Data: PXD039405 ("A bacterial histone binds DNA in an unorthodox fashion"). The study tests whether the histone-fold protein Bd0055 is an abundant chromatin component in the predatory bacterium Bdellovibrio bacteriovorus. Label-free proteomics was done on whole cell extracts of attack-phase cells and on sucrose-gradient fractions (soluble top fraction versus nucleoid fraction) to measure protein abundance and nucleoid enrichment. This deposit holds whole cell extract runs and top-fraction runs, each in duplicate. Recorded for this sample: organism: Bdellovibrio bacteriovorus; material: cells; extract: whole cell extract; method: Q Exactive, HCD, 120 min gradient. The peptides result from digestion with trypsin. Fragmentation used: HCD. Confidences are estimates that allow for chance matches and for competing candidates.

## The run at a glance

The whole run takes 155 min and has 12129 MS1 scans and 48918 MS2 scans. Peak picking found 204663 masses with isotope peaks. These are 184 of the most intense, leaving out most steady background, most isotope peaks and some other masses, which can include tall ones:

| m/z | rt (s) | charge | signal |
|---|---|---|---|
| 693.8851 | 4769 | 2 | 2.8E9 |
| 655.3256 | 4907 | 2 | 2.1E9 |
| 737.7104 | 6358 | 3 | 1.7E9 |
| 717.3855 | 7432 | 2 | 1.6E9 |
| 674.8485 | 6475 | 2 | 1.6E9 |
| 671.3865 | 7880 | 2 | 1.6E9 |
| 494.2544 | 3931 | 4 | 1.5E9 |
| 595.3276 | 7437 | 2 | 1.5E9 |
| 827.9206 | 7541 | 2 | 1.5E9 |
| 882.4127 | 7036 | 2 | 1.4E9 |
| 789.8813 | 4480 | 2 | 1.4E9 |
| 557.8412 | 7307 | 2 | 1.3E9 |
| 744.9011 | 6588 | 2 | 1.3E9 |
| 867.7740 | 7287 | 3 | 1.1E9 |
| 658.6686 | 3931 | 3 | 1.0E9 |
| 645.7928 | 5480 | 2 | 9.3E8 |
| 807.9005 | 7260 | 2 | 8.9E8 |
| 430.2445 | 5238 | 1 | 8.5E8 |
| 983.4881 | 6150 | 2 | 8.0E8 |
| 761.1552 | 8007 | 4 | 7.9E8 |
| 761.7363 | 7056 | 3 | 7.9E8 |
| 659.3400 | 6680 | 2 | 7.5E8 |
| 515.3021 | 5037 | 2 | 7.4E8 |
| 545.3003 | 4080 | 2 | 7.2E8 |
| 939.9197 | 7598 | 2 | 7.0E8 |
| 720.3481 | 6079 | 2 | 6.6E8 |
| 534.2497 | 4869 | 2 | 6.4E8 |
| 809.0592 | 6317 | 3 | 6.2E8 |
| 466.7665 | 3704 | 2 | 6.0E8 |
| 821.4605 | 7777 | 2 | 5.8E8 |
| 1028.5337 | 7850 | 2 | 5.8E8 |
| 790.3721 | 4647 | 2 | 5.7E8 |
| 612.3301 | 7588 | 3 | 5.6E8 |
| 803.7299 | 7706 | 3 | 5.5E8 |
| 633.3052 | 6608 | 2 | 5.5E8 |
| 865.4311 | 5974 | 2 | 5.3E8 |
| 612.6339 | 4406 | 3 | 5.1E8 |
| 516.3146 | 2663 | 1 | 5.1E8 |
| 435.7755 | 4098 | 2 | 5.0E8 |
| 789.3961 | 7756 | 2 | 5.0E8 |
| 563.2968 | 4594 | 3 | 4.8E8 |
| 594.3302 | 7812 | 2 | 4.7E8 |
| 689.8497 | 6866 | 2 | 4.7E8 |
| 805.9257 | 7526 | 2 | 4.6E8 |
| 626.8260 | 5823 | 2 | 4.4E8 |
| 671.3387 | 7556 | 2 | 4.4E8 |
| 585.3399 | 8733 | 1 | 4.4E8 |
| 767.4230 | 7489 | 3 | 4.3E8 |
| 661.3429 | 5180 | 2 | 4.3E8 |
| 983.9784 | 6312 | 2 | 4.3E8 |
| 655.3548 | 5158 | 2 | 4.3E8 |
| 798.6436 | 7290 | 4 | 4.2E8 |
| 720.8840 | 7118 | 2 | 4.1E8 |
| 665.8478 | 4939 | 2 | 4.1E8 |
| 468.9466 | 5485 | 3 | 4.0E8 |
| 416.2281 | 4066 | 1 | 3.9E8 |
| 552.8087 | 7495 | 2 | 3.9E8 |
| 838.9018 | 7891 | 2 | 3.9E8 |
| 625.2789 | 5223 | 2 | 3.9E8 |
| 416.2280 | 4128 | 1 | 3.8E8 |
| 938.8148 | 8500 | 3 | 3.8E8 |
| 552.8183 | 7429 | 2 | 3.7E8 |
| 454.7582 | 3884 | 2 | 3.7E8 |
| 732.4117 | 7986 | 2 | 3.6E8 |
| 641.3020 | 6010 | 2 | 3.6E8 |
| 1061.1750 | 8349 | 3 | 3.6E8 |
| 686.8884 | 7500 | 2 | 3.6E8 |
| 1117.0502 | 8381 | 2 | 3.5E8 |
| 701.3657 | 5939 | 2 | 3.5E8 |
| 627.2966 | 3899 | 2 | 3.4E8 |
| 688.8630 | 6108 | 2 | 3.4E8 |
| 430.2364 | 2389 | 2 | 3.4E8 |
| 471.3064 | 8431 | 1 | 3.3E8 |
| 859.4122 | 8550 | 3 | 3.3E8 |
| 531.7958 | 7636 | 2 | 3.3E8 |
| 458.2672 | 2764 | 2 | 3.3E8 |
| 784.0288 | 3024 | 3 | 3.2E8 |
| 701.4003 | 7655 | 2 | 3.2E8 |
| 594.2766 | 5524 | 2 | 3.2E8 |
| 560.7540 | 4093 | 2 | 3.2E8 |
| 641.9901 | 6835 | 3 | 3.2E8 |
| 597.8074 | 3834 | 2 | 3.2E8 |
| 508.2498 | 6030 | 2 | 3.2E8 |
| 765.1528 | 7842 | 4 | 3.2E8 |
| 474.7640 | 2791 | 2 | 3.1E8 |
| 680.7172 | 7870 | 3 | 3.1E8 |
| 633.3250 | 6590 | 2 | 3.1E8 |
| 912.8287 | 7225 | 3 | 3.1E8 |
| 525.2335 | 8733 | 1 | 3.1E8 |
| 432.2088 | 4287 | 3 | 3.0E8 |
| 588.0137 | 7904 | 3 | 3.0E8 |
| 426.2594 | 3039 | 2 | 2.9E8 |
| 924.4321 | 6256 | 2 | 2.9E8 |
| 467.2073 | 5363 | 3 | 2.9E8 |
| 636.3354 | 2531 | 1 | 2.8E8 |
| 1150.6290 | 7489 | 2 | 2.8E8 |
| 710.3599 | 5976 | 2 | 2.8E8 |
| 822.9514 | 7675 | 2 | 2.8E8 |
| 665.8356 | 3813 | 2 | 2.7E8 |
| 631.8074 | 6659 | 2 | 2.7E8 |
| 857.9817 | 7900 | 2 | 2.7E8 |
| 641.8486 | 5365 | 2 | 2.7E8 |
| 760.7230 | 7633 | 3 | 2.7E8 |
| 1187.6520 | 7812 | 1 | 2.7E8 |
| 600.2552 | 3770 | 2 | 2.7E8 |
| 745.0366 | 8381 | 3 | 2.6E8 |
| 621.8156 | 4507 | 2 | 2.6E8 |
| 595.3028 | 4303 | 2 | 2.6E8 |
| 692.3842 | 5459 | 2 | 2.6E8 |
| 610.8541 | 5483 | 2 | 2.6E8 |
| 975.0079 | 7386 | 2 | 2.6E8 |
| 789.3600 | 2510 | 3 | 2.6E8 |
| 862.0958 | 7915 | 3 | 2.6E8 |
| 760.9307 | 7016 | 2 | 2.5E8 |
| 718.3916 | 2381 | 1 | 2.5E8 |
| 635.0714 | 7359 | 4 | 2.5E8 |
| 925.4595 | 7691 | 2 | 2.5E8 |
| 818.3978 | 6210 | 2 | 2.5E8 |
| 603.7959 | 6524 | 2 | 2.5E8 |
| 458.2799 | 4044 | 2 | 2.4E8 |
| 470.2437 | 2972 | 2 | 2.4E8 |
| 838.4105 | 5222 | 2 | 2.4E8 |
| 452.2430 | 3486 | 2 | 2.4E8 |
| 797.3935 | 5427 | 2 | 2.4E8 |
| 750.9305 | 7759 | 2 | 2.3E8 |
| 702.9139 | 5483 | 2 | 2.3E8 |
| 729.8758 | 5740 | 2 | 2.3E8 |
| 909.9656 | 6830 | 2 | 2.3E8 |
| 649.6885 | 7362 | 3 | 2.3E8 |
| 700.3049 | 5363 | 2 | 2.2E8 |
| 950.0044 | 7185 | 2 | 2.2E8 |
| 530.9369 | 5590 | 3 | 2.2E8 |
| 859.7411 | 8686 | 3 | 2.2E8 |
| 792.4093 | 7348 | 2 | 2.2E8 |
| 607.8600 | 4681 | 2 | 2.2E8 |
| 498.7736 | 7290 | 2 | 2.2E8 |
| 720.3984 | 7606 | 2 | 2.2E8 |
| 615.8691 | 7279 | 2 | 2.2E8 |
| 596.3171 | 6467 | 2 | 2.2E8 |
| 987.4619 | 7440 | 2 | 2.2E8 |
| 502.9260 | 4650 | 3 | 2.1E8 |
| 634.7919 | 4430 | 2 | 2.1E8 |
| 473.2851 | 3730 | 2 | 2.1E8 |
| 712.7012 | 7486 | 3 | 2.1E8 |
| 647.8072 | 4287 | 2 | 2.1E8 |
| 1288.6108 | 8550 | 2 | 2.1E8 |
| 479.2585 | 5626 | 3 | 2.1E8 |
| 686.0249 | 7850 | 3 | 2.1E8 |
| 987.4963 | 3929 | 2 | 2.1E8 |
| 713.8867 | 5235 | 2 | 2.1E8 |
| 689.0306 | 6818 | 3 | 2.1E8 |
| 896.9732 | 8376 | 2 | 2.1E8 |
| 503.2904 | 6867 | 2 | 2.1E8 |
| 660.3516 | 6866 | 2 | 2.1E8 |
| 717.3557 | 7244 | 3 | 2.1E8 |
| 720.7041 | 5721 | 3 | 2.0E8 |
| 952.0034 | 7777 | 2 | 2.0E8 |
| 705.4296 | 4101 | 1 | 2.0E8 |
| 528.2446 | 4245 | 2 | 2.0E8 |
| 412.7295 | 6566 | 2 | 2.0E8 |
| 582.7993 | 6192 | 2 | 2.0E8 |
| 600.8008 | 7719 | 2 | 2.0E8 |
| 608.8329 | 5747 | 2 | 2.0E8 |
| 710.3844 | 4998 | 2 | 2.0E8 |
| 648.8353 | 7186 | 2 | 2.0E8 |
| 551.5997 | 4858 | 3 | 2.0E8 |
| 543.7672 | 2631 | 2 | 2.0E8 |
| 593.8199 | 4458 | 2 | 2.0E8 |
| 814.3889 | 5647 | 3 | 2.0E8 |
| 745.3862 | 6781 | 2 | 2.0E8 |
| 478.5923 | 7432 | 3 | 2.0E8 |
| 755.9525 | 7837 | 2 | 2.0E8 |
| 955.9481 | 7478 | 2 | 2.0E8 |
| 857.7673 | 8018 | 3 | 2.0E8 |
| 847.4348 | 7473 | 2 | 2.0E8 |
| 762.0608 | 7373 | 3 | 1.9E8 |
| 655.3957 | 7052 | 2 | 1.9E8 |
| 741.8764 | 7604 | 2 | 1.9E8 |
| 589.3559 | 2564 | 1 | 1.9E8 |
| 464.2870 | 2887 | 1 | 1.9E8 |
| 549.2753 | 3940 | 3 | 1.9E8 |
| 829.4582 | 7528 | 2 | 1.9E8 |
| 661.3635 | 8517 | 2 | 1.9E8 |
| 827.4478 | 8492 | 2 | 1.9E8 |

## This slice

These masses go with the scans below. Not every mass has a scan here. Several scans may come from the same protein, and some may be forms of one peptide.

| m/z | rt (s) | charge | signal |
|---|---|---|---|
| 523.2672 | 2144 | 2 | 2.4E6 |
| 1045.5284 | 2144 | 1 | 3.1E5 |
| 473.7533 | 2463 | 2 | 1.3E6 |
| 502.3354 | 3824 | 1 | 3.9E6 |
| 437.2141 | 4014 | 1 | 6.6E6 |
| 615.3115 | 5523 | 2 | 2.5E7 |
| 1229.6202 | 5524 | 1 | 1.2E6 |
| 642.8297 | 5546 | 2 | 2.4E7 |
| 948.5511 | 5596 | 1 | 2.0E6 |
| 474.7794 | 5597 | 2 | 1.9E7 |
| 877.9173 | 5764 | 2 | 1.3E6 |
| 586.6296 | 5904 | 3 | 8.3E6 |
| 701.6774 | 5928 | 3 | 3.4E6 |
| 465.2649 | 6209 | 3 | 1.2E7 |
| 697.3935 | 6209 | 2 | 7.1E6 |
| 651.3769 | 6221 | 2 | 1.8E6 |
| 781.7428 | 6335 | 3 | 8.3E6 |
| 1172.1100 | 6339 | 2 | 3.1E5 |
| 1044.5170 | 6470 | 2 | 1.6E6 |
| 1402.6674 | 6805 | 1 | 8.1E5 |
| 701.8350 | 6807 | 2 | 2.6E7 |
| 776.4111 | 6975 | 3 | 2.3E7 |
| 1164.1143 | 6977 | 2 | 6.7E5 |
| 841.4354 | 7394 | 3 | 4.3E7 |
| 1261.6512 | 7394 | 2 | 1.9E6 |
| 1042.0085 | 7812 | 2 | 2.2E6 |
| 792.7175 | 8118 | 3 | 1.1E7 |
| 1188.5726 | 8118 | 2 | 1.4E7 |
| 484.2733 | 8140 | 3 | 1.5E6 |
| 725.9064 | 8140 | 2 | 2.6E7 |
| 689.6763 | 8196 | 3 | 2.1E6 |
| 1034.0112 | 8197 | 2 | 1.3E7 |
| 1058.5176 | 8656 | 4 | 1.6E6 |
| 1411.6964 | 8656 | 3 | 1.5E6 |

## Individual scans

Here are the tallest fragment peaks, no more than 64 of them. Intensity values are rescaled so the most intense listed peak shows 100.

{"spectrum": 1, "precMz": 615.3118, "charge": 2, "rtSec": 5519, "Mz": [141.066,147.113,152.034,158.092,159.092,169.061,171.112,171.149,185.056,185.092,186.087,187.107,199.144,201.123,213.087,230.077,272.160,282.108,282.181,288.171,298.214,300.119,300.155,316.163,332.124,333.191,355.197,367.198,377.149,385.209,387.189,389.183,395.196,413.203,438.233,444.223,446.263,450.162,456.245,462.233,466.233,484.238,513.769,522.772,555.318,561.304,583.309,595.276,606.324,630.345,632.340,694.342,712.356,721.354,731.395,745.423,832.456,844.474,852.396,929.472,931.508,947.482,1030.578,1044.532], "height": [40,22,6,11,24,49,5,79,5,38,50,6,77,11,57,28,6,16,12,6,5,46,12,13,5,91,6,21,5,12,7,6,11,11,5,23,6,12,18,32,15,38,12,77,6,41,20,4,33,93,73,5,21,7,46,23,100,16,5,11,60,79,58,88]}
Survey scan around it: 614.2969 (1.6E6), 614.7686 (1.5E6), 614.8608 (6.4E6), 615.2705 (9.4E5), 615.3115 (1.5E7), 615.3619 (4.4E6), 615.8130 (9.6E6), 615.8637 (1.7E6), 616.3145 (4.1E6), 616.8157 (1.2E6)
ID: ANPDSLAVEWK (99%)
Annotation:
147.113	y1+
333.191	y2+
462.233	y3+
561.304	y4+
632.340	y5+
745.423	y6+
832.456	y7+
947.482	y8+
1044.532	y9+
522.772	y9++
186.087	b2+
316.163	y2-NH3+
444.223	y3-H2O+
929.472	y8-H2O+
513.769	y9-H2O++
169.061	b2-NH3+
158.092	a2+
171.112	internal AV
185.092	internal PD-CO
201.123	internal SL
213.087	internal PD
272.160	internal SLA
282.108	internal PDS-H2O
300.119	internal PDS
300.155	internal AVE
387.189	internal DSLA
413.203	internal PDSL
484.238	internal PDSLA
583.309	internal PDSLAV
159.092	imm(W)
Likely co-fragmented peptide: VVVSLTPSGLEK [z=2] - b2+ 199.144, b3+ 298.214, y4+ 446.263, y6+ 630.345, y7+ 731.395, y8+ 844.474, y9+ 931.508, y10+ 1030.578

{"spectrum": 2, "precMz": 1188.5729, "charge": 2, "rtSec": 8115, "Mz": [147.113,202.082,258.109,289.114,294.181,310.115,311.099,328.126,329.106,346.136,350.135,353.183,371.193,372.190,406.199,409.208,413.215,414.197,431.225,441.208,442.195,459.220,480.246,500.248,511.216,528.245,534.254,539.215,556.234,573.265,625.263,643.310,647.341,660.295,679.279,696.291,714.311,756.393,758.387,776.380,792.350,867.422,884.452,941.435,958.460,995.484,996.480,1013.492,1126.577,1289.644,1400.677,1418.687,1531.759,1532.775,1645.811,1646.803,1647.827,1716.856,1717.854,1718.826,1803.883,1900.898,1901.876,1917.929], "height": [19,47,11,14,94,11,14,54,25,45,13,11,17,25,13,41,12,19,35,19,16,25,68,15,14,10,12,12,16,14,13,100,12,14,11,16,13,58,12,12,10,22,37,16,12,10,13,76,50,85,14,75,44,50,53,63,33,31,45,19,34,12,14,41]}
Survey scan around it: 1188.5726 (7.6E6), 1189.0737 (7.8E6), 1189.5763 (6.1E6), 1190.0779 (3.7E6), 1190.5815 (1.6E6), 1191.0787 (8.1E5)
ID: SNSGINSANLEYIEQLYADFK (99%)
Annotation:
147.113	y1+
294.181	y2+
409.208	y3+
480.246	y4+
643.310	y5+
756.393	y6+
884.452	y7+
1013.492	y8+
1126.577	y9+
1289.644	y10+
1418.687	y11+
1531.759	y12+
1645.811	y13+
1716.856	y14+
1803.883	y15+
1917.929	y16+
202.082	b2+
289.114	b3+
346.136	b4+
459.220	b5+
573.265	b6+
660.295	b7+
958.460	b10+
867.422	y7-NH3+
995.484	y8-H2O+
1400.677	y11-H2O+
1900.898	y16-NH3+
328.126	b4-H2O+
329.106	b4-NH3+
441.208	b5-H2O+
442.195	b5-NH3+
556.234	b6-NH3+
714.311	b8-NH3+
941.435	b10-NH3+
431.225	a5+
258.109	internal EQ
350.135	internal YAD
353.183	internal IEQ-H2O
371.193	internal IEQ
372.190	internal NSGI
406.199	internal LEY
534.254	internal YIEQ
1532.775	y12+ isotope
1646.803	y13+ isotope
1717.854	y14+ isotope

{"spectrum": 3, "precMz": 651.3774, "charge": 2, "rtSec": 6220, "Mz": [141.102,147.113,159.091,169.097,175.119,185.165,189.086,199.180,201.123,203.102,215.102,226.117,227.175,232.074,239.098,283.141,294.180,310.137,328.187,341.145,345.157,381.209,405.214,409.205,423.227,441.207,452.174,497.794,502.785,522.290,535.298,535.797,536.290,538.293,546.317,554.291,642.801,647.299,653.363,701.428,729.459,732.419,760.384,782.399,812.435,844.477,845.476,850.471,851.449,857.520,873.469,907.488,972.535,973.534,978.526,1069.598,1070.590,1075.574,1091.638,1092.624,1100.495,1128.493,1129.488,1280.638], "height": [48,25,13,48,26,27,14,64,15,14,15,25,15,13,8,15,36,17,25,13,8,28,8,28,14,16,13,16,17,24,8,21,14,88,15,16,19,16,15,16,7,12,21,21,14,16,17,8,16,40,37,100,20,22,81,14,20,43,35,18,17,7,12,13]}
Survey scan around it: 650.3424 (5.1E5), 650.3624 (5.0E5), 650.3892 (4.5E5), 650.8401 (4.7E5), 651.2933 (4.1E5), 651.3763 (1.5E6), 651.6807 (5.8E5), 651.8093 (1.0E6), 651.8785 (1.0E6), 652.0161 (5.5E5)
ID: no reliable match

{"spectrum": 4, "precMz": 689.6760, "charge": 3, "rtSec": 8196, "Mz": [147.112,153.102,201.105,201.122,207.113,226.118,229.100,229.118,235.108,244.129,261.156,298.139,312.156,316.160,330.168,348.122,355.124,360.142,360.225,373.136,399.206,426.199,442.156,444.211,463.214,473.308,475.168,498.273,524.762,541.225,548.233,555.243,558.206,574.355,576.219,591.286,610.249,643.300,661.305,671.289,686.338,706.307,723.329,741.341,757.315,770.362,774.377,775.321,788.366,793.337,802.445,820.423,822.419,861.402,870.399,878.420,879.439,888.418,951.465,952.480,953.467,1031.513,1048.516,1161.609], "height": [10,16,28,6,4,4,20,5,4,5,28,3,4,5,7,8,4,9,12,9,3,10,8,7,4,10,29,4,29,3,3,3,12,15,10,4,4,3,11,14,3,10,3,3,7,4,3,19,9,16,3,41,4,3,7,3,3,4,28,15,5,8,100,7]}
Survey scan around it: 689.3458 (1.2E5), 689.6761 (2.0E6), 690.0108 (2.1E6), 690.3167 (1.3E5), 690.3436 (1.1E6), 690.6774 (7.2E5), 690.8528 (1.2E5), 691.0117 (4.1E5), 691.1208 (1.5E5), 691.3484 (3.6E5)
ID: FSVEGADSILPMMDTLVNK (99%)
Annotation:
147.112	y1+
261.156	y2+
360.225	y3+
473.308	y4+
574.355	y5+
820.423	y7+
951.465	y8+
1048.516	y9+
524.762	y9++
1161.609	y10+
235.108	b2+
463.214	b4+
706.307	b7+
793.337	b8+
244.129	y2-NH3+
775.321	b8-H2O+
888.418	b9-H2O+
207.113	a2+
201.105	internal PM-CO
201.122	internal SI
229.100	internal PM
229.118	internal VE
312.156	internal DTL-H2O
330.168	internal DTL
348.122	internal MDT
360.142	internal PMM
373.136	internal EGAD
475.168	internal PMMD
576.219	internal PMMDT

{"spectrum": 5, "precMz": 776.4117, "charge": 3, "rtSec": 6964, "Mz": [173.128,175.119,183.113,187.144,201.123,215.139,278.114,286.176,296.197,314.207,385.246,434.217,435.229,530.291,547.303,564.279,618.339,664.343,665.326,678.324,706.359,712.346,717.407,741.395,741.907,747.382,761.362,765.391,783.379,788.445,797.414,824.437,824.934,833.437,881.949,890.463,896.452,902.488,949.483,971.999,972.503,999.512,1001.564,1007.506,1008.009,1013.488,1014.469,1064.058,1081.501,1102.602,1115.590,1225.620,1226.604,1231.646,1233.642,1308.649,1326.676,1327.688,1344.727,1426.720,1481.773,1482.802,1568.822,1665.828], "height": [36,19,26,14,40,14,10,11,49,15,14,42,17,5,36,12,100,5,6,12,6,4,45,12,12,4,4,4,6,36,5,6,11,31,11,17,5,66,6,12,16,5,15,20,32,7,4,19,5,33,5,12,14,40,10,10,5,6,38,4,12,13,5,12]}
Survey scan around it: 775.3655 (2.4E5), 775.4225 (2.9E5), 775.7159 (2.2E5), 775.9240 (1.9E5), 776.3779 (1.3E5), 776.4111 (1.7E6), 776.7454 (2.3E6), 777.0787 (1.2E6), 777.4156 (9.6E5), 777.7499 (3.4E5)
ID: VTLAYNPSHLETVNAVALGMAR (99%)
Annotation:
175.119	y1+
434.217	y4+
547.303	y5+
618.339	y6+
717.407	y7+
788.445	y8+
902.488	y9+
1001.564	y10+
1102.602	y11+
1231.646	y12+
1344.727	y13+
1481.773	y14+
741.395	y14++
1568.822	y15+
833.437	y16++
890.463	y17++
971.999	y18++
1007.506	y19++
1064.058	y20++
201.123	b2+
314.207	b3+
385.246	b4+
1225.620	b11+
1326.676	b12+
1327.688	y13-NH3+
824.437	y16-H2O++
824.934	y16-NH3++
183.113	b2-H2O+
296.197	b3-H2O+
530.291	b5-H2O+
1308.649	b12-H2O+
881.949	b17-H2O++
173.128	a2+
187.144	internal TL-CO
215.139	internal TL
278.114	internal YN
286.176	internal TLA
564.279	internal PSHLE
665.326	internal PSHLET
972.503	y18++ isotope
1008.009	y19++ isotope

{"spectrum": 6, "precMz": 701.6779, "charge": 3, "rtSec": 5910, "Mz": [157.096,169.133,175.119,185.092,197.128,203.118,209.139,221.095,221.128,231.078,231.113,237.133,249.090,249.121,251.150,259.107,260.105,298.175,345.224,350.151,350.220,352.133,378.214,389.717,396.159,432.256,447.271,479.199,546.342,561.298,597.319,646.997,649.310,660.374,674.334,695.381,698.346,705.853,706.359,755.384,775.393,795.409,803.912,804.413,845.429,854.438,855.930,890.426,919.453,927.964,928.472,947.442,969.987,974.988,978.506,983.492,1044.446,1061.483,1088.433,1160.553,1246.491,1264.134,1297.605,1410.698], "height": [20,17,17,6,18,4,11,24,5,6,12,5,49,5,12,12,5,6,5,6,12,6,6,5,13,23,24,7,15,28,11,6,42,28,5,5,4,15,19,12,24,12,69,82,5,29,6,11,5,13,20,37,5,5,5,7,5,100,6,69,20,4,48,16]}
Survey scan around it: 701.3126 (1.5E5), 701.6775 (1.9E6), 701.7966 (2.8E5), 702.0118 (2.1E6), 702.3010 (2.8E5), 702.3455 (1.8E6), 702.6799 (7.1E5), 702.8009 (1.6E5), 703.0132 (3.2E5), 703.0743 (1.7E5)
ID: M(+15.99)TFTPVLHVNGDDVESAVR (99%)
Annotation:
175.119	y1+
345.224	y3+
432.256	y4+
561.298	y5+
660.374	y6+
775.393	y7+
890.426	y8+
947.442	y9+
1061.483	y10+
1160.553	y11+
1297.605	y12+
649.310	y12++
1410.698	y13+
705.853	y13++
755.384	y14++
803.912	y15++
854.438	y16++
927.964	y17++
249.090	b2+
396.159	b3+
845.429	y16-H2O++
919.453	y17-NH3++
969.987	y18-NH3++
185.092	b2-CH4SO+
231.078	b2-H2O+
479.199	b4-H2O+
221.095	a2+
169.133	internal PV-CO
197.128	internal PV
209.139	internal HV-CO
221.128	internal TF-CO
231.113	internal TF-H2O
237.133	internal HV
249.121	internal TF
251.150	internal LH
298.175	internal TPV
350.220	internal VLH
447.271	internal PVLH
546.342	internal PVLHV
706.359	y13++ isotope
804.413	y15++ isotope
928.472	y17++ isotope

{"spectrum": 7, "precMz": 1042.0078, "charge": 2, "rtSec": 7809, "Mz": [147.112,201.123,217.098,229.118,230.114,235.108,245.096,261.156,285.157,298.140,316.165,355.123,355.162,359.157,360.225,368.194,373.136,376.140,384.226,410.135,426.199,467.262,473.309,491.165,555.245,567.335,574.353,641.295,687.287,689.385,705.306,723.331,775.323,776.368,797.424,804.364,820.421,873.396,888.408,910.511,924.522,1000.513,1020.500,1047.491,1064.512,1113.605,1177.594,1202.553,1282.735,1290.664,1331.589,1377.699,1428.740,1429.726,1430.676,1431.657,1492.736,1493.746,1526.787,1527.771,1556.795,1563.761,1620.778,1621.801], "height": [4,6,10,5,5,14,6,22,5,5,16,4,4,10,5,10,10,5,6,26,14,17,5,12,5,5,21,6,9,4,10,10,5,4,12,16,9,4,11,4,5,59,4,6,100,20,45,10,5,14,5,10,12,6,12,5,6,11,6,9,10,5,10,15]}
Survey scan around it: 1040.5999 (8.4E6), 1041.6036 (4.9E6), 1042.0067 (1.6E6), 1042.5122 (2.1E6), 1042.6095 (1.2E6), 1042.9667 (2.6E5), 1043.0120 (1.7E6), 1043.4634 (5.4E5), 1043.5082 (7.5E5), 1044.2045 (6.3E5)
Against scan 4, this peptide measures about 15.99 Da heavier. The peaks in common include that scan's b2+, y1+, y2+, y3+, y4+, y5+ and y7+. Moved by the same mass: scan 4's y9+ to 1064.512, y10+ to 1177.594.
ID: FSVEGADSILPM(+15.99)MDTLVNK (90%); FSVEGADSILPMM(+15.99)DTLVNK (10%)
Same sequence; the site is what is uncertain.
Annotation, assuming the first:
147.112	y1+
261.156	y2+
360.225	y3+
473.309	y4+
574.353	y5+
689.385	y6+
820.421	y7+
1064.512	y9+
1177.594	y10+
1290.664	y11+
1377.699	y12+
1492.736	y13+
1563.761	y14+
1620.778	y15+
235.108	b2+
1000.513	y9-CH4SO+
1047.491	y9-NH3+
1428.740	y13-CH4SO+
1556.795	y15-CH4SO+
217.098	b2-H2O+
316.165	b3-H2O+
775.323	b8-H2O+
888.408	b9-H2O+
201.123	internal SI
229.118	internal VE
245.096	internal PM(+15.99)
373.136	internal EGAD
491.165	internal PM(+15.99)MD
1493.746	y13+ isotope

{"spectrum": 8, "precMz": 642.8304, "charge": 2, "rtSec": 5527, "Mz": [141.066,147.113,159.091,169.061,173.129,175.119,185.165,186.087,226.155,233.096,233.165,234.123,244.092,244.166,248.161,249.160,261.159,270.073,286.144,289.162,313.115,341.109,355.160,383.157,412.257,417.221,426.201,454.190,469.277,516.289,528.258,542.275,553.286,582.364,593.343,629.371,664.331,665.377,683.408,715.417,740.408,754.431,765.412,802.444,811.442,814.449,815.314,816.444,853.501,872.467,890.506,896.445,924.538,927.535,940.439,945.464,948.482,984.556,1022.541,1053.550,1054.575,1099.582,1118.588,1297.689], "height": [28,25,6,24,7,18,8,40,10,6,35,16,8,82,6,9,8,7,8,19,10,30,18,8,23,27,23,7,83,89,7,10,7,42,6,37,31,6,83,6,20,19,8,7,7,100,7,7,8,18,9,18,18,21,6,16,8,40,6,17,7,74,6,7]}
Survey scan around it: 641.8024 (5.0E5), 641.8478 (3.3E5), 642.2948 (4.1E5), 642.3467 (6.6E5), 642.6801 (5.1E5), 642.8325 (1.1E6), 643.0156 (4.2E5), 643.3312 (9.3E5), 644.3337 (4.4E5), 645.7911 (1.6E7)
ID: unassigned

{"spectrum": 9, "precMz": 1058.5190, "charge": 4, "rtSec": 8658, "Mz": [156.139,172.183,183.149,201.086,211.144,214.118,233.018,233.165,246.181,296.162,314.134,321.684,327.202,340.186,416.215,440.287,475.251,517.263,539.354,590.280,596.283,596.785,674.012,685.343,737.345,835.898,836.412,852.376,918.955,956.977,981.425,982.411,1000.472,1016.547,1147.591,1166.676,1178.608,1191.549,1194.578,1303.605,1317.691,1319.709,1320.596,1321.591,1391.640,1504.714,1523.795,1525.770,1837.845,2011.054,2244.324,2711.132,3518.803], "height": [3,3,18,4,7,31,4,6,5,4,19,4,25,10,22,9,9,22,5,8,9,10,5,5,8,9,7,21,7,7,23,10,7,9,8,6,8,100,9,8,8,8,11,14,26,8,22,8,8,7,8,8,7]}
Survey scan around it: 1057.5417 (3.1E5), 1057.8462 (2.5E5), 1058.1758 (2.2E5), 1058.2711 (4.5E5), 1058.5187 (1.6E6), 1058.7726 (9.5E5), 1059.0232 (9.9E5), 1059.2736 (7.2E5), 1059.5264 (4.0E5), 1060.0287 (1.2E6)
ID: VNILVNFFGKPEEYVFGDFN(+0.98)GPLELAEPIEDFDNDVK (65%); VNILVN(+0.98)FFGKPEEYVFGDFNGPLELAEPIEDFDNDVK (15%); VNILVNFFGKPEEYVFGDFNGPLELAEPIEDFDNDVK isolated at M+1 (5%)
Deamidation and a 13C precursor both add about 1 Da.
Annotation, assuming the first:
246.181	y2+
475.251	y4+
590.280	y5+
737.345	y6+
852.376	y7+
1191.549	y10+
596.283	y10++
1320.596	y11+
1391.640	y12+
1504.714	y13+
214.118	b2+
327.202	b3+
440.287	b4+
539.354	b5+
1194.578	b21++
1837.845	y32-H2O++
183.149	internal PL-CO
201.086	internal AE
211.144	internal PL
340.186	internal PLE
596.785	y10++ isotope
1321.591	y11+ isotope

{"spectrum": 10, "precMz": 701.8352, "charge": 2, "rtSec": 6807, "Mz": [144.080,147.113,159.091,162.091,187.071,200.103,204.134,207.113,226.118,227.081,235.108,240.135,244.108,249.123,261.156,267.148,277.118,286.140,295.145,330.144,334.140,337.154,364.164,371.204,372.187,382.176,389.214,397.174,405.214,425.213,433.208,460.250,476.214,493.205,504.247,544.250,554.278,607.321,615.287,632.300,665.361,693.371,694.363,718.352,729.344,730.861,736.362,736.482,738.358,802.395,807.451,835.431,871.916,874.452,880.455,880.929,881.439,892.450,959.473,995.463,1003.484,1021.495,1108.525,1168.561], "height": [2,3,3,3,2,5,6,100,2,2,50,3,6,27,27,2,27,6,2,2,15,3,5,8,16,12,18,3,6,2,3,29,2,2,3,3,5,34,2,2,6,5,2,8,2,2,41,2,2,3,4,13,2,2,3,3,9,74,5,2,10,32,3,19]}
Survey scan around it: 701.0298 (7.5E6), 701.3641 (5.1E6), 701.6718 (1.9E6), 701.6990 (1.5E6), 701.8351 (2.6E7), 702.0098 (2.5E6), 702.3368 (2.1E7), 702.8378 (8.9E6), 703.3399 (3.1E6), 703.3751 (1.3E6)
ID: SFFEGVEFAQGGK (99%)
Annotation:
147.113	y1+
204.134	y2+
261.156	y3+
389.214	y4+
460.250	y5+
607.321	y6+
736.362	y7+
835.431	y8+
892.450	y9+
1021.495	y10+
1168.561	y11+
235.108	b2+
382.176	b3+
371.204	y4-H2O+
372.187	y4-NH3+
718.352	y7-H2O+
1003.484	y10-H2O+
364.164	b3-H2O+
493.205	b4-H2O+
207.113	a2+
187.071	internal EG
200.103	internal AQ
249.123	internal FE-CO
267.148	internal FF-CO
277.118	internal FE
286.140	internal EGV
295.145	internal FF
334.140	internal FEG
433.208	internal FEGV
476.214	internal EFAQ

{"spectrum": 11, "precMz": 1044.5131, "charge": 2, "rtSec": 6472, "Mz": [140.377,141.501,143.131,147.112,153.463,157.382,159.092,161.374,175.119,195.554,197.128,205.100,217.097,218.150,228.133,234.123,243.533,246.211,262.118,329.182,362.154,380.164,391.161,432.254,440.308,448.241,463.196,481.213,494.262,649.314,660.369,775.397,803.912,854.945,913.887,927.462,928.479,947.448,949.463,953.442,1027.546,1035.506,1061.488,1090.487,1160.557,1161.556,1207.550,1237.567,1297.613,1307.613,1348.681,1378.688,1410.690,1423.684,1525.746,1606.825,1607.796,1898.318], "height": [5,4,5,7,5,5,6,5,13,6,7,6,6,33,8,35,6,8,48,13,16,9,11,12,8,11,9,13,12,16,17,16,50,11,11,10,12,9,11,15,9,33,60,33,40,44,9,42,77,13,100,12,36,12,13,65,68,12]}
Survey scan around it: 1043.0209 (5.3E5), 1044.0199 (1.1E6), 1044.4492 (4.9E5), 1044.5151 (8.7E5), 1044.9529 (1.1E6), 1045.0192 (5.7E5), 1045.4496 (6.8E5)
ID: MTFTPVLHVNGDDVESAVR isolated at M+1 (99%)
Annotation:
175.119	y1+
432.254	y4+
660.369	y6+
775.397	y7+
947.448	y9+
1061.488	y10+
1160.557	y11+
1297.613	y12+
649.314	y12++
1410.690	y13+
1606.825	y15+
803.912	y15++
380.164	b3+
481.213	b4+
362.154	b3-H2O+
463.196	b4-H2O+
205.100	a2+
1035.506	prec-NH3++
197.128	internal PV
1161.556	y11+ isotope

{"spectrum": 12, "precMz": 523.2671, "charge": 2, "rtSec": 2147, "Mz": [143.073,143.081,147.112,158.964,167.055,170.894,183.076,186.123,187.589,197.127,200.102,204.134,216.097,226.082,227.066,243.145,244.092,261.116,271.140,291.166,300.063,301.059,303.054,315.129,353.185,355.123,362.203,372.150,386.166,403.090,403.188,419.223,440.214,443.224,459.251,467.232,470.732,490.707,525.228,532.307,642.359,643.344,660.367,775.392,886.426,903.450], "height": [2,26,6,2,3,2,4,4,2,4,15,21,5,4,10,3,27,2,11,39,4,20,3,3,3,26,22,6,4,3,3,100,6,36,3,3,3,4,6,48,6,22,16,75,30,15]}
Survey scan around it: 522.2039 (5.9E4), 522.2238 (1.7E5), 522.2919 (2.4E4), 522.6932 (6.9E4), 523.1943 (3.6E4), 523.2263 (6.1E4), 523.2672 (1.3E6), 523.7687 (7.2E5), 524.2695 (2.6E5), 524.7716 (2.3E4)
ID: AAQDQIGASGK (99%)
Annotation:
147.112	y1+
204.134	y2+
291.166	y3+
362.203	y4+
419.223	y5+
532.307	y6+
660.367	y7+
775.392	y8+
903.450	y9+
143.081	b2+
271.140	b3+
386.166	b4+
186.123	y2-H2O+
642.359	y7-H2O+
643.344	y7-NH3+
886.426	y9-NH3+
443.224	y9-H2O++
243.145	a3+
200.102	internal AQ
216.097	internal GAS
244.092	internal QD
315.129	internal AQD
372.150	internal QDQ

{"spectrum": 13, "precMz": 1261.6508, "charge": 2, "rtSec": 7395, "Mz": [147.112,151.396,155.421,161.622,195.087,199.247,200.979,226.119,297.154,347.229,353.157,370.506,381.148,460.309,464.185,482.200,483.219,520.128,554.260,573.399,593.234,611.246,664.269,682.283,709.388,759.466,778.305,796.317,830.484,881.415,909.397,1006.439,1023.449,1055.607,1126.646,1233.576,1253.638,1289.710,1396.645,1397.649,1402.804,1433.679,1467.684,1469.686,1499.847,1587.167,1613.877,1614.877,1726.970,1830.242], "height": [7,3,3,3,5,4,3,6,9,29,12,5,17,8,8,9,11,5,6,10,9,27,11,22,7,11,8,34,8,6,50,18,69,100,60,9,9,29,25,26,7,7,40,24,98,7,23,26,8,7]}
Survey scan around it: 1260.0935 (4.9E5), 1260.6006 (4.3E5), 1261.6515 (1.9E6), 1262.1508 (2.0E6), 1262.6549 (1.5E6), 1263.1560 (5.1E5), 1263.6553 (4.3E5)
ID: ADGHTEANLNPLYAPQAGELLSLK (99%)
Annotation:
147.112	y1+
347.229	y3+
460.309	y4+
573.399	y5+
759.466	y7+
830.484	y8+
1055.607	y10+
1126.646	y11+
1289.710	y12+
1402.804	y13+
1499.847	y14+
1613.877	y15+
1726.970	y16+
381.148	b4+
482.200	b5+
611.246	b6+
682.283	b7+
796.317	b8+
909.397	b9+
1023.449	b10+
1233.576	b12+
1396.645	b13+
1467.684	b14+
464.185	b5-H2O+
593.234	b6-H2O+
664.269	b7-H2O+
778.305	b8-H2O+
1006.439	b10-NH3+
353.157	a4+
881.415	a9+
195.087	internal GH
226.119	internal PQ
297.154	internal APQ
483.219	internal PQAGE
1397.649	b13+ isotope
1614.877	y15+ isotope

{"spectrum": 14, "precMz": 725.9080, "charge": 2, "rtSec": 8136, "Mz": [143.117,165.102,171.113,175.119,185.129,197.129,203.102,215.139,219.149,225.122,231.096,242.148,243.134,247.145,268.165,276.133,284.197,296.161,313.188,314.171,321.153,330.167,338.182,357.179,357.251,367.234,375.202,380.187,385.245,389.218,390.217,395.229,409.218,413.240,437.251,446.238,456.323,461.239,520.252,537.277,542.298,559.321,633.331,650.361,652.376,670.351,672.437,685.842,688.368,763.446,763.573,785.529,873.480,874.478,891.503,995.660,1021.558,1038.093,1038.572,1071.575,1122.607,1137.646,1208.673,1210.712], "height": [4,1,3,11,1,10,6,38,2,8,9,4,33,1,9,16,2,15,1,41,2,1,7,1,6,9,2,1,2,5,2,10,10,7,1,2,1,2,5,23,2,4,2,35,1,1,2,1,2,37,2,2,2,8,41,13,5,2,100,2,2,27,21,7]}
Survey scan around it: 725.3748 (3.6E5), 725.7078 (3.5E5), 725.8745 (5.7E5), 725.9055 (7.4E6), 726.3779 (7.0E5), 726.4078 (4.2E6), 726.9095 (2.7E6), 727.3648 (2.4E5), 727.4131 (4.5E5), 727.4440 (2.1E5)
ID: ELAVFQLIQAYR (99%)
Annotation:
175.119	y1+
338.182	y2+
409.218	y3+
537.277	y4+
650.361	y5+
763.446	y6+
891.503	y7+
1038.572	y8+
1137.646	y9+
1208.673	y10+
243.134	b2+
314.171	b3+
413.240	b4+
688.368	b6+
321.153	y2-NH3+
520.252	y4-NH3+
633.331	y5-NH3+
874.478	y7-NH3+
225.122	b2-H2O+
296.161	b3-H2O+
395.229	b4-H2O+
542.298	b5-H2O+
670.351	b6-H2O+
215.139	a2+
385.245	a4+
143.117	internal AV-CO
171.113	internal AV
185.129	internal LA
219.149	internal VF-CO
242.148	internal QL
247.145	internal VF
276.133	internal FQ
284.197	internal LAV
313.188	internal IQA
375.202	internal VFQ
389.218	internal FQL
446.238	internal AVFQ

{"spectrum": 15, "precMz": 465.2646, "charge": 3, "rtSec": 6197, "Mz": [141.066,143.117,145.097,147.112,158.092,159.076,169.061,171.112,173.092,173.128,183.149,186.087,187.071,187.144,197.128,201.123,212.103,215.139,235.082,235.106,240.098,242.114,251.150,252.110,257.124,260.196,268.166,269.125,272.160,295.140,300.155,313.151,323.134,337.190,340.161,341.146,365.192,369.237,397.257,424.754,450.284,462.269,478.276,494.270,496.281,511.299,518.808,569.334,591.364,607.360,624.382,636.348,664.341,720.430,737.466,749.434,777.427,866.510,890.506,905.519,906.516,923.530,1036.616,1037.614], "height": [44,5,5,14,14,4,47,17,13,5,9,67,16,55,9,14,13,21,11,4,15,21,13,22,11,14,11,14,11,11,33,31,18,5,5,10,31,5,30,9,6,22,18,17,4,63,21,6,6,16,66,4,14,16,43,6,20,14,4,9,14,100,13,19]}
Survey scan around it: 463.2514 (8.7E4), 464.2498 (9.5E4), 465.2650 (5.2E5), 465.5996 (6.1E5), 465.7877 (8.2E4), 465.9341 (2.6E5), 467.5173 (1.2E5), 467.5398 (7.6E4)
ID: ANATLGEIINHLK (99%)
Annotation:
147.112	y1+
260.196	y2+
397.257	y3+
511.299	y4+
624.382	y5+
737.466	y6+
369.237	y6++
866.510	y7+
923.530	y8+
462.269	y8++
1036.616	y9+
518.808	y9++
569.334	y10++
186.087	b2+
257.124	b3+
494.270	y4-NH3+
607.360	y5-NH3+
424.754	y7-H2O++
905.519	y8-H2O+
169.061	b2-NH3+
240.098	b3-NH3+
340.161	b4-H2O+
341.146	b4-NH3+
158.092	a2+
143.117	internal LG-CO
145.097	internal AT-CO
159.076	internal GE-CO
171.112	internal LG
173.092	internal AT
187.071	internal GE
187.144	internal TL-CO
197.128	internal TL-H2O
215.139	internal TL
251.150	internal HL
252.110	internal NH
272.160	internal TLG
300.155	internal LGE
365.192	internal INH
478.276	internal IINH

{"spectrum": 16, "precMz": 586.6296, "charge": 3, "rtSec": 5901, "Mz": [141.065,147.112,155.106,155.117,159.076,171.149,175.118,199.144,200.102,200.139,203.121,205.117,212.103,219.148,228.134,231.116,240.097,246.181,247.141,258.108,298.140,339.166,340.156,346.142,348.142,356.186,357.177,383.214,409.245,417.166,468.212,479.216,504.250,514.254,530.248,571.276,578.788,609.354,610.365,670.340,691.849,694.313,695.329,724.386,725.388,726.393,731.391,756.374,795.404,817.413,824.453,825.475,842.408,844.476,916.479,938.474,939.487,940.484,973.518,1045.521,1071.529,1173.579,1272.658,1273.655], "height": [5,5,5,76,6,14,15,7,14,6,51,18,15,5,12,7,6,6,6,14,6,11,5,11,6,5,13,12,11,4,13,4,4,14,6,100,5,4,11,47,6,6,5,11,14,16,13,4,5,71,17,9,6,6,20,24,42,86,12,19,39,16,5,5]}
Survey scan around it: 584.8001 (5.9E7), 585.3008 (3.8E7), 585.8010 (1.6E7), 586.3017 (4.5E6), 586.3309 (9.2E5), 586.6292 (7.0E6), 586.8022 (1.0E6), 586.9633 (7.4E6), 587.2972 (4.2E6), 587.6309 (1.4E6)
ID: GTAQQVQEVFVGMAHR (99%)
Annotation:
175.118	y1+
383.214	y3+
514.254	y4+
571.276	y5+
670.340	y6+
817.413	y7+
916.479	y8+
1045.521	y9+
1173.579	y10+
1272.658	y11+
159.076	b2+
691.849	y12-H2O++
756.374	y13-NH3++
141.065	b2-H2O+
212.103	b3-H2O+
200.102	internal AQ
200.139	internal QV-CO
219.148	internal VF-CO
228.134	internal QV
240.097	internal QE-H2O
247.141	internal VF
258.108	internal QE
339.166	internal VQE-H2O
357.177	internal VQE
1273.655	y11+ isotope

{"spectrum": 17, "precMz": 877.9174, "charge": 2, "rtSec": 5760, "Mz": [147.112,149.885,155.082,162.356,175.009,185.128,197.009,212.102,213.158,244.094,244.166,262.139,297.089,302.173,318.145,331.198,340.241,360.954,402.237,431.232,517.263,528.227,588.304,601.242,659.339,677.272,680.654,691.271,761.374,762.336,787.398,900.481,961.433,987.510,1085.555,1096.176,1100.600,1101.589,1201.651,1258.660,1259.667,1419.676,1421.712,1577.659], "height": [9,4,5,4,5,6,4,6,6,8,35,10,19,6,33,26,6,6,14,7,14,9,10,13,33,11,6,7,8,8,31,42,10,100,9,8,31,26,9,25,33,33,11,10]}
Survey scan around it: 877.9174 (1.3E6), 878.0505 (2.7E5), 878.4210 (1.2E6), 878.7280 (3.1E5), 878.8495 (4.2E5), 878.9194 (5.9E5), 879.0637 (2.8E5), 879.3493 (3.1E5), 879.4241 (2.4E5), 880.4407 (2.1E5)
ID: unknown

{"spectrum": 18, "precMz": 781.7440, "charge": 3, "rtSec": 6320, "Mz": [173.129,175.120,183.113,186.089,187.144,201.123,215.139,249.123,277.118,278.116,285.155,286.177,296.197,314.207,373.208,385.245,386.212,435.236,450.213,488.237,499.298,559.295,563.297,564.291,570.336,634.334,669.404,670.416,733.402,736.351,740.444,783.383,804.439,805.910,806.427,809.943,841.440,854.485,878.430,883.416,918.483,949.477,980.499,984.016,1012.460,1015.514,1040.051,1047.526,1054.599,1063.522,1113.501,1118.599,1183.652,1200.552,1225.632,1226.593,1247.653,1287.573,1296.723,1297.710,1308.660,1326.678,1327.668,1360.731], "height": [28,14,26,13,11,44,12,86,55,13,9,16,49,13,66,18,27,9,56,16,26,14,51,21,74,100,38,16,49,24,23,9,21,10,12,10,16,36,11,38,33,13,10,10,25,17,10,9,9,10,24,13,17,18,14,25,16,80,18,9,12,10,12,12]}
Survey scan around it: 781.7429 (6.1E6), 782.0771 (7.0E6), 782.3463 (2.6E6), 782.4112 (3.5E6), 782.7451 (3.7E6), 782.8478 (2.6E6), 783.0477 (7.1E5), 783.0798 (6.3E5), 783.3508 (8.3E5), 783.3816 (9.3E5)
Compared with scan 5, this peptide measures about 16.00 Da heavier. The peaks in common include scan 5's b2+, b3+, b4+, b11+, b12+ and y1+. Shifted by that mass: that scan's y4+ to 450.213, y5+ to 563.297, y6+ to 634.334, y7+ to 733.402, y8+ to 804.439.
ID: VTLAYNPSHLETVNAVALGM(+15.99)AR (99%)
Annotation:
175.120	y1+
450.213	y4+
563.297	y5+
634.334	y6+
733.402	y7+
804.439	y8+
918.483	y9+
1118.599	y11+
1247.653	y12+
1360.731	y13+
841.440	y16++
1015.514	y19++
201.123	b2+
314.207	b3+
385.245	b4+
1225.632	b11+
1326.678	b12+
805.910	b15++
386.212	y4-CH4SO+
499.298	y5-CH4SO+
570.336	y6-CH4SO+
669.404	y7-CH4SO+
740.444	y8-CH4SO+
854.485	y9-CH4SO+
1054.599	y11-CH4SO+
1296.723	y13-CH4SO+
183.113	b2-H2O+
296.197	b3-H2O+
1308.660	b12-H2O+
173.129	a2+
285.155	internal VNA
286.177	internal TLA
435.236	internal PSHL
Likely co-fragmented peptide: FESSTEFTFDPEK [z=2] - b2+ 277.118, y3+ 373.208, y4+ 488.237, y6+ 736.351, y7+ 883.416, y8+ 1012.460, y11+ 1287.573

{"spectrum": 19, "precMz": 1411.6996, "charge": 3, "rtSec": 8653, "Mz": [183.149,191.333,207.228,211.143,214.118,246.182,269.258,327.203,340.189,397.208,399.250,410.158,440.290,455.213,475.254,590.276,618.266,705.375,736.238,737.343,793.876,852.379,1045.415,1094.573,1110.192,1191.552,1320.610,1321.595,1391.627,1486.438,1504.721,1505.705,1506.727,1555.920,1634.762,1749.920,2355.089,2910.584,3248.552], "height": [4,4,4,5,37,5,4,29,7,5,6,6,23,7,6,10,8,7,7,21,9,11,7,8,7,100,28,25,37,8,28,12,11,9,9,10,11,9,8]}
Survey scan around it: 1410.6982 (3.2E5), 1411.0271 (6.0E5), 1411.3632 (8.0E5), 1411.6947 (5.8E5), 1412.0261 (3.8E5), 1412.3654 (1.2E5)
ID: VNILVNFFGKPEEYVFGDFNGPLELAEPIEDFDNDVK isolated at M+3 (75%); VNILVNFFGKPEEYVFGDFN(+0.98)GPLELAEPIEDFDNDVK isolated at M+2 (10%)
Deamidation and a 13C precursor both add about 1 Da.
Annotation, assuming the first:
246.182	y2+
475.254	y4+
590.276	y5+
737.343	y6+
852.379	y7+
1191.552	y10+
1320.610	y11+
1391.627	y12+
1504.721	y13+
214.118	b2+
327.203	b3+
440.290	b4+
1749.920	b15+
183.149	internal PL-CO
211.143	internal PL
340.189	internal PLE
397.208	internal GPLE
455.213	internal PIED

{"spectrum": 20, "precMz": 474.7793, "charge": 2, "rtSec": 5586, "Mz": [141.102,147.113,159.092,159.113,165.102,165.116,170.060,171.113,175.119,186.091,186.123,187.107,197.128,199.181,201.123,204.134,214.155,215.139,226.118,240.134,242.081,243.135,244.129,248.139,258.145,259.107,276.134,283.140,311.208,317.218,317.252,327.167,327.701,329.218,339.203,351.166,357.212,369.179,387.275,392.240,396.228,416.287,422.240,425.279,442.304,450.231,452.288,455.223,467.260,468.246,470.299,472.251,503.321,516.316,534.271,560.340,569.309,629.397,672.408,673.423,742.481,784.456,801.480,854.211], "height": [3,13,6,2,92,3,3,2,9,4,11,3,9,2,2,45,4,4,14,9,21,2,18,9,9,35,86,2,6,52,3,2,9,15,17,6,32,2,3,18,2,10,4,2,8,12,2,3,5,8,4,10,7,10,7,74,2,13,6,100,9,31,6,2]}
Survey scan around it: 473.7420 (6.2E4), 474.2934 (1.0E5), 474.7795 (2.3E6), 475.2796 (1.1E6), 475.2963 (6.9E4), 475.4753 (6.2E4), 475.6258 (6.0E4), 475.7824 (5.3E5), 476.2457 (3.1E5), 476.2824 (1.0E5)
ID: FQIGSVIGK (99%)
Annotation:
147.113	y1+
204.134	y2+
317.218	y3+
416.287	y4+
503.321	y5+
560.340	y6+
673.423	y7+
801.480	y8+
276.134	b2+
186.123	y2-H2O+
187.107	y2-NH3+
784.456	y8-NH3+
392.240	y8-H2O++
259.107	b2-NH3+
248.139	a2+
171.113	internal IG
226.118	internal GSV-H2O
240.134	internal IGS-H2O
244.129	internal GSV
258.145	internal IGS
357.212	internal IGSV

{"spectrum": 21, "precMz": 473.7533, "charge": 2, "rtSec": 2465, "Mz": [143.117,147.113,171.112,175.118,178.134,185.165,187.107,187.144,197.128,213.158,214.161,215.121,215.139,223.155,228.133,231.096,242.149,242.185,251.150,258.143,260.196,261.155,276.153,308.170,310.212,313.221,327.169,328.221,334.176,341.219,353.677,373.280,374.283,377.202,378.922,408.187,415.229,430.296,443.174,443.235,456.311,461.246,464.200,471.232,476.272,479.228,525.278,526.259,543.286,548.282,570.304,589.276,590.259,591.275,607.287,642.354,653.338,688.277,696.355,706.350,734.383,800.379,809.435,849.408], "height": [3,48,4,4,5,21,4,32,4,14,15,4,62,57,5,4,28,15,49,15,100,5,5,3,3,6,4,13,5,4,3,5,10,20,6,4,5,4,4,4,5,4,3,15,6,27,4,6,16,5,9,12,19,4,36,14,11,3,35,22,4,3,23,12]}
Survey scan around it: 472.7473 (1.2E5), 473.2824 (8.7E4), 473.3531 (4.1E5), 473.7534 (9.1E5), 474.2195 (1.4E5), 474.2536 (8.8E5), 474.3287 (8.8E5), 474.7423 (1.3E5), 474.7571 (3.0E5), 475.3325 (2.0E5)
ID: HLGYVTEK (99%)
Annotation:
147.113	y1+
276.153	y2+
377.202	y3+
476.272	y4+
696.355	y6+
809.435	y7+
251.150	b2+
308.170	b3+
471.232	b4+
570.304	b5+
800.379	b7+
258.143	y2-H2O+
653.338	b6-H2O+
327.169	b6-H2O++
223.155	a2+
443.235	a4+
334.176	internal LGY

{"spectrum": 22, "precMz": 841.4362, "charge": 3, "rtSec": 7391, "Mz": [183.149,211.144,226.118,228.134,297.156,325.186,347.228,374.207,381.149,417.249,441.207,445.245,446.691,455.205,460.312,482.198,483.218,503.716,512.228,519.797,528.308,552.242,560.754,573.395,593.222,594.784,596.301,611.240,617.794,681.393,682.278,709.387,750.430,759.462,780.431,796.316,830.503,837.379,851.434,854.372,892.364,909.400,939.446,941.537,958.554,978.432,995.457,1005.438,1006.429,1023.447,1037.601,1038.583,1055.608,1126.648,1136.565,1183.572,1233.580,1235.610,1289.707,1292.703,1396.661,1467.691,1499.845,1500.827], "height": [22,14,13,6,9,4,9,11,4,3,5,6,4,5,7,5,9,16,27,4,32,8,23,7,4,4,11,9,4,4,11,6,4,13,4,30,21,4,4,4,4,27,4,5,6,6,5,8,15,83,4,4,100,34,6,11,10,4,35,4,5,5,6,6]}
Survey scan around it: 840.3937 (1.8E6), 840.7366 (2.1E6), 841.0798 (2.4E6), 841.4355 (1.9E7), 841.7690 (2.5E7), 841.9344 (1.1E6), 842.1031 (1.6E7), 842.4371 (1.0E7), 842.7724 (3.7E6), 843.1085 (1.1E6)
The same neutral mass as scan 13, in a different charge state and at about the same time. Recurring here: that scan's y4+, y5+, y7+, y8+, y10+, y11+, y12+ and y14+.
ID: ADGHTEANLNPLYAPQAGELLSLK (99%)
Annotation:
347.228	y3+
460.312	y4+
573.395	y5+
759.462	y7+
830.503	y8+
958.554	y9+
1055.608	y10+
528.308	y10++
1126.648	y11+
1289.707	y12+
1499.845	y14+
750.430	y14++
381.149	b4+
482.198	b5+
611.240	b6+
682.278	b7+
796.316	b8+
909.400	b9+
455.205	b9++
1023.447	b10+
512.228	b10++
560.754	b11++
1233.580	b12+
1467.691	b14+
941.537	y9-NH3+
1037.601	y10-H2O+
1038.583	y10-NH3+
519.797	y10-NH3++
446.691	b9-NH3++
1005.438	b10-H2O+
1006.429	b10-NH3+
503.716	b10-NH3++
552.242	b11-NH3++
995.457	a10+
183.149	internal PL-CO
211.144	internal PL
226.118	internal PQ
228.134	internal NL
297.156	internal APQ
325.186	internal LNP
374.207	internal PLY
445.245	internal PLYA
483.218	internal PQAGE
596.301	internal PQAGEL

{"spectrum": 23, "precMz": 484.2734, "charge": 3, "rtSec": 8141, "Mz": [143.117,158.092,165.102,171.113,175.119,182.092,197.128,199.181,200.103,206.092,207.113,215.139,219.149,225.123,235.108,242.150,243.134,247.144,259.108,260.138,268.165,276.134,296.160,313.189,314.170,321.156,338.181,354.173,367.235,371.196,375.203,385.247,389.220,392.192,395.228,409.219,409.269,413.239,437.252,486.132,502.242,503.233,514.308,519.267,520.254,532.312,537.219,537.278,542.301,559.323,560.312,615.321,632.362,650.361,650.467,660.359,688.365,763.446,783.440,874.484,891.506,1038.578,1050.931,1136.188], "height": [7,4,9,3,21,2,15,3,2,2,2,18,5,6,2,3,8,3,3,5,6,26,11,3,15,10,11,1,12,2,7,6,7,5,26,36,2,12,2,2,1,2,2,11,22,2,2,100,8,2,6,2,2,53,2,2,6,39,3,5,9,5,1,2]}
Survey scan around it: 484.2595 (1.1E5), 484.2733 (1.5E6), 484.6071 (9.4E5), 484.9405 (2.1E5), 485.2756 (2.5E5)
The same neutral mass as scan 14, in a different charge state and at about the same time. The peaks in common include that scan's y1+, y2+, y3+, y4+, y5+, y6+, y7+ and y8+.
ID: ELAVFQLIQAYR (99%)
Annotation:
175.119	y1+
338.181	y2+
409.219	y3+
537.278	y4+
650.361	y5+
763.446	y6+
891.506	y7+
1038.578	y8+
243.134	b2+
314.170	b3+
413.239	b4+
560.312	b5+
688.365	b6+
158.092	y1-NH3+
321.156	y2-NH3+
392.192	y3-NH3+
519.267	y4-H2O+
520.254	y4-NH3+
874.484	y7-NH3+
225.123	b2-H2O+
296.160	b3-H2O+
395.228	b4-H2O+
542.301	b5-H2O+
783.440	b7-H2O+
215.139	a2+
385.247	a4+
532.312	a5+
143.117	internal AV-CO
171.113	internal AV
200.103	internal QA
207.113	internal AY-CO
219.149	internal VF-CO
235.108	internal AY
242.150	internal QL
247.144	internal VF
276.134	internal FQ
313.189	internal IQA
375.203	internal VFQ
389.220	internal FQL

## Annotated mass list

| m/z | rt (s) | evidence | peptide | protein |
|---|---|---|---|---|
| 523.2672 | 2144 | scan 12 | AAQDQIGASGK | sucA |
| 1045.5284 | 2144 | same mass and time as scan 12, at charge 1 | AAQDQIGASGK | sucA |
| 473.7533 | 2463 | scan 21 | HLGYVTEK | sucA |
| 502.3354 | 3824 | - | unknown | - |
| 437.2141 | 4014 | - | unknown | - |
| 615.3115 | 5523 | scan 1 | ANPDSLAVEWK | sucA |
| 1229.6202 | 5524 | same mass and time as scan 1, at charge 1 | ANPDSLAVEWK | sucA |
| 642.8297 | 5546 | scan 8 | unknown | - |
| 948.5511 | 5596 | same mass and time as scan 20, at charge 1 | FQIGSVIGK | sucA |
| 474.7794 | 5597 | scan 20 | FQIGSVIGK | sucA |
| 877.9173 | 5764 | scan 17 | unknown | - |
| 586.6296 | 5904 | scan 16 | GTAQQVQEVFVGMAHR | sucA |
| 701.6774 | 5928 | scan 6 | M(+15.99)TFTPVLHVNGDDVESAVR | sucA |
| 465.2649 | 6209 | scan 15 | ANATLGEIINHLK | sucA |
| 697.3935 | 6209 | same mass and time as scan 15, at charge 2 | ANATLGEIINHLK | sucA |
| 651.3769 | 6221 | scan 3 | unknown | - |
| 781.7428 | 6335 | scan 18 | VTLAYNPSHLETVNAVALGM(+15.99)AR | sucA |
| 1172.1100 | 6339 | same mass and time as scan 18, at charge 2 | VTLAYNPSHLETVNAVALGM(+15.99)AR | sucA |
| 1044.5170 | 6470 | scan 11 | MTFTPVLHVNGDDVESAVR isolated at M+1 | sucA |
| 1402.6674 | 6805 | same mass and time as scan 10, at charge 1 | SFFEGVEFAQGGK | sucA |
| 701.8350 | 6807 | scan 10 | SFFEGVEFAQGGK | sucA |
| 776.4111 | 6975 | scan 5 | VTLAYNPSHLETVNAVALGMAR | sucA |
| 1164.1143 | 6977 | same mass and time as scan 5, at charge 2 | VTLAYNPSHLETVNAVALGMAR | sucA |
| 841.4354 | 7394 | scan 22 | ADGHTEANLNPLYAPQAGELLSLK | sucA |
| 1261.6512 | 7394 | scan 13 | ADGHTEANLNPLYAPQAGELLSLK | sucA |
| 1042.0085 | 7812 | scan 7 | FSVEGADSILPM(+15.99)MDTLVNK (site uncertain) | sucA |
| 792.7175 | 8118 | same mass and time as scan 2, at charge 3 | SNSGINSANLEYIEQLYADFK | sucA |
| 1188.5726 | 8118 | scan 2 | SNSGINSANLEYIEQLYADFK | sucA |
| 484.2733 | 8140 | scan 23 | ELAVFQLIQAYR | sucA |
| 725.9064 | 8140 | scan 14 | ELAVFQLIQAYR | sucA |
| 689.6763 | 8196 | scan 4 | FSVEGADSILPMMDTLVNK | sucA |
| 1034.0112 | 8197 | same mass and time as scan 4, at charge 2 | FSVEGADSILPMMDTLVNK | sucA |
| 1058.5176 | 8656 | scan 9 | VNILVNFFGKPEEYVFGDFN(+0.98)GPLELAEPIEDFDNDVK (uncertain) | sucA |
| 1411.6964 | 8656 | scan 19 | VNILVNFFGKPEEYVFGDFNGPLELAEPIEDFDNDVK isolated at M+3 (uncertain) | sucA |

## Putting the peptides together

- Scans 1, 2, 4, 5, 6, 7, 9, 10, 11, 12, 13, 14, 15, 16, 18, 19, 20, 21, 22 and 23: 14 peptides of oxoglutarate dehydrogenase (succinyl-transferring) (sucA, Q6MJP2). These scans cover residues 2-46, 53-88, 101-122, 187-221, 224-260, 262-269, 278-310 and 377-395 of its 901 residues.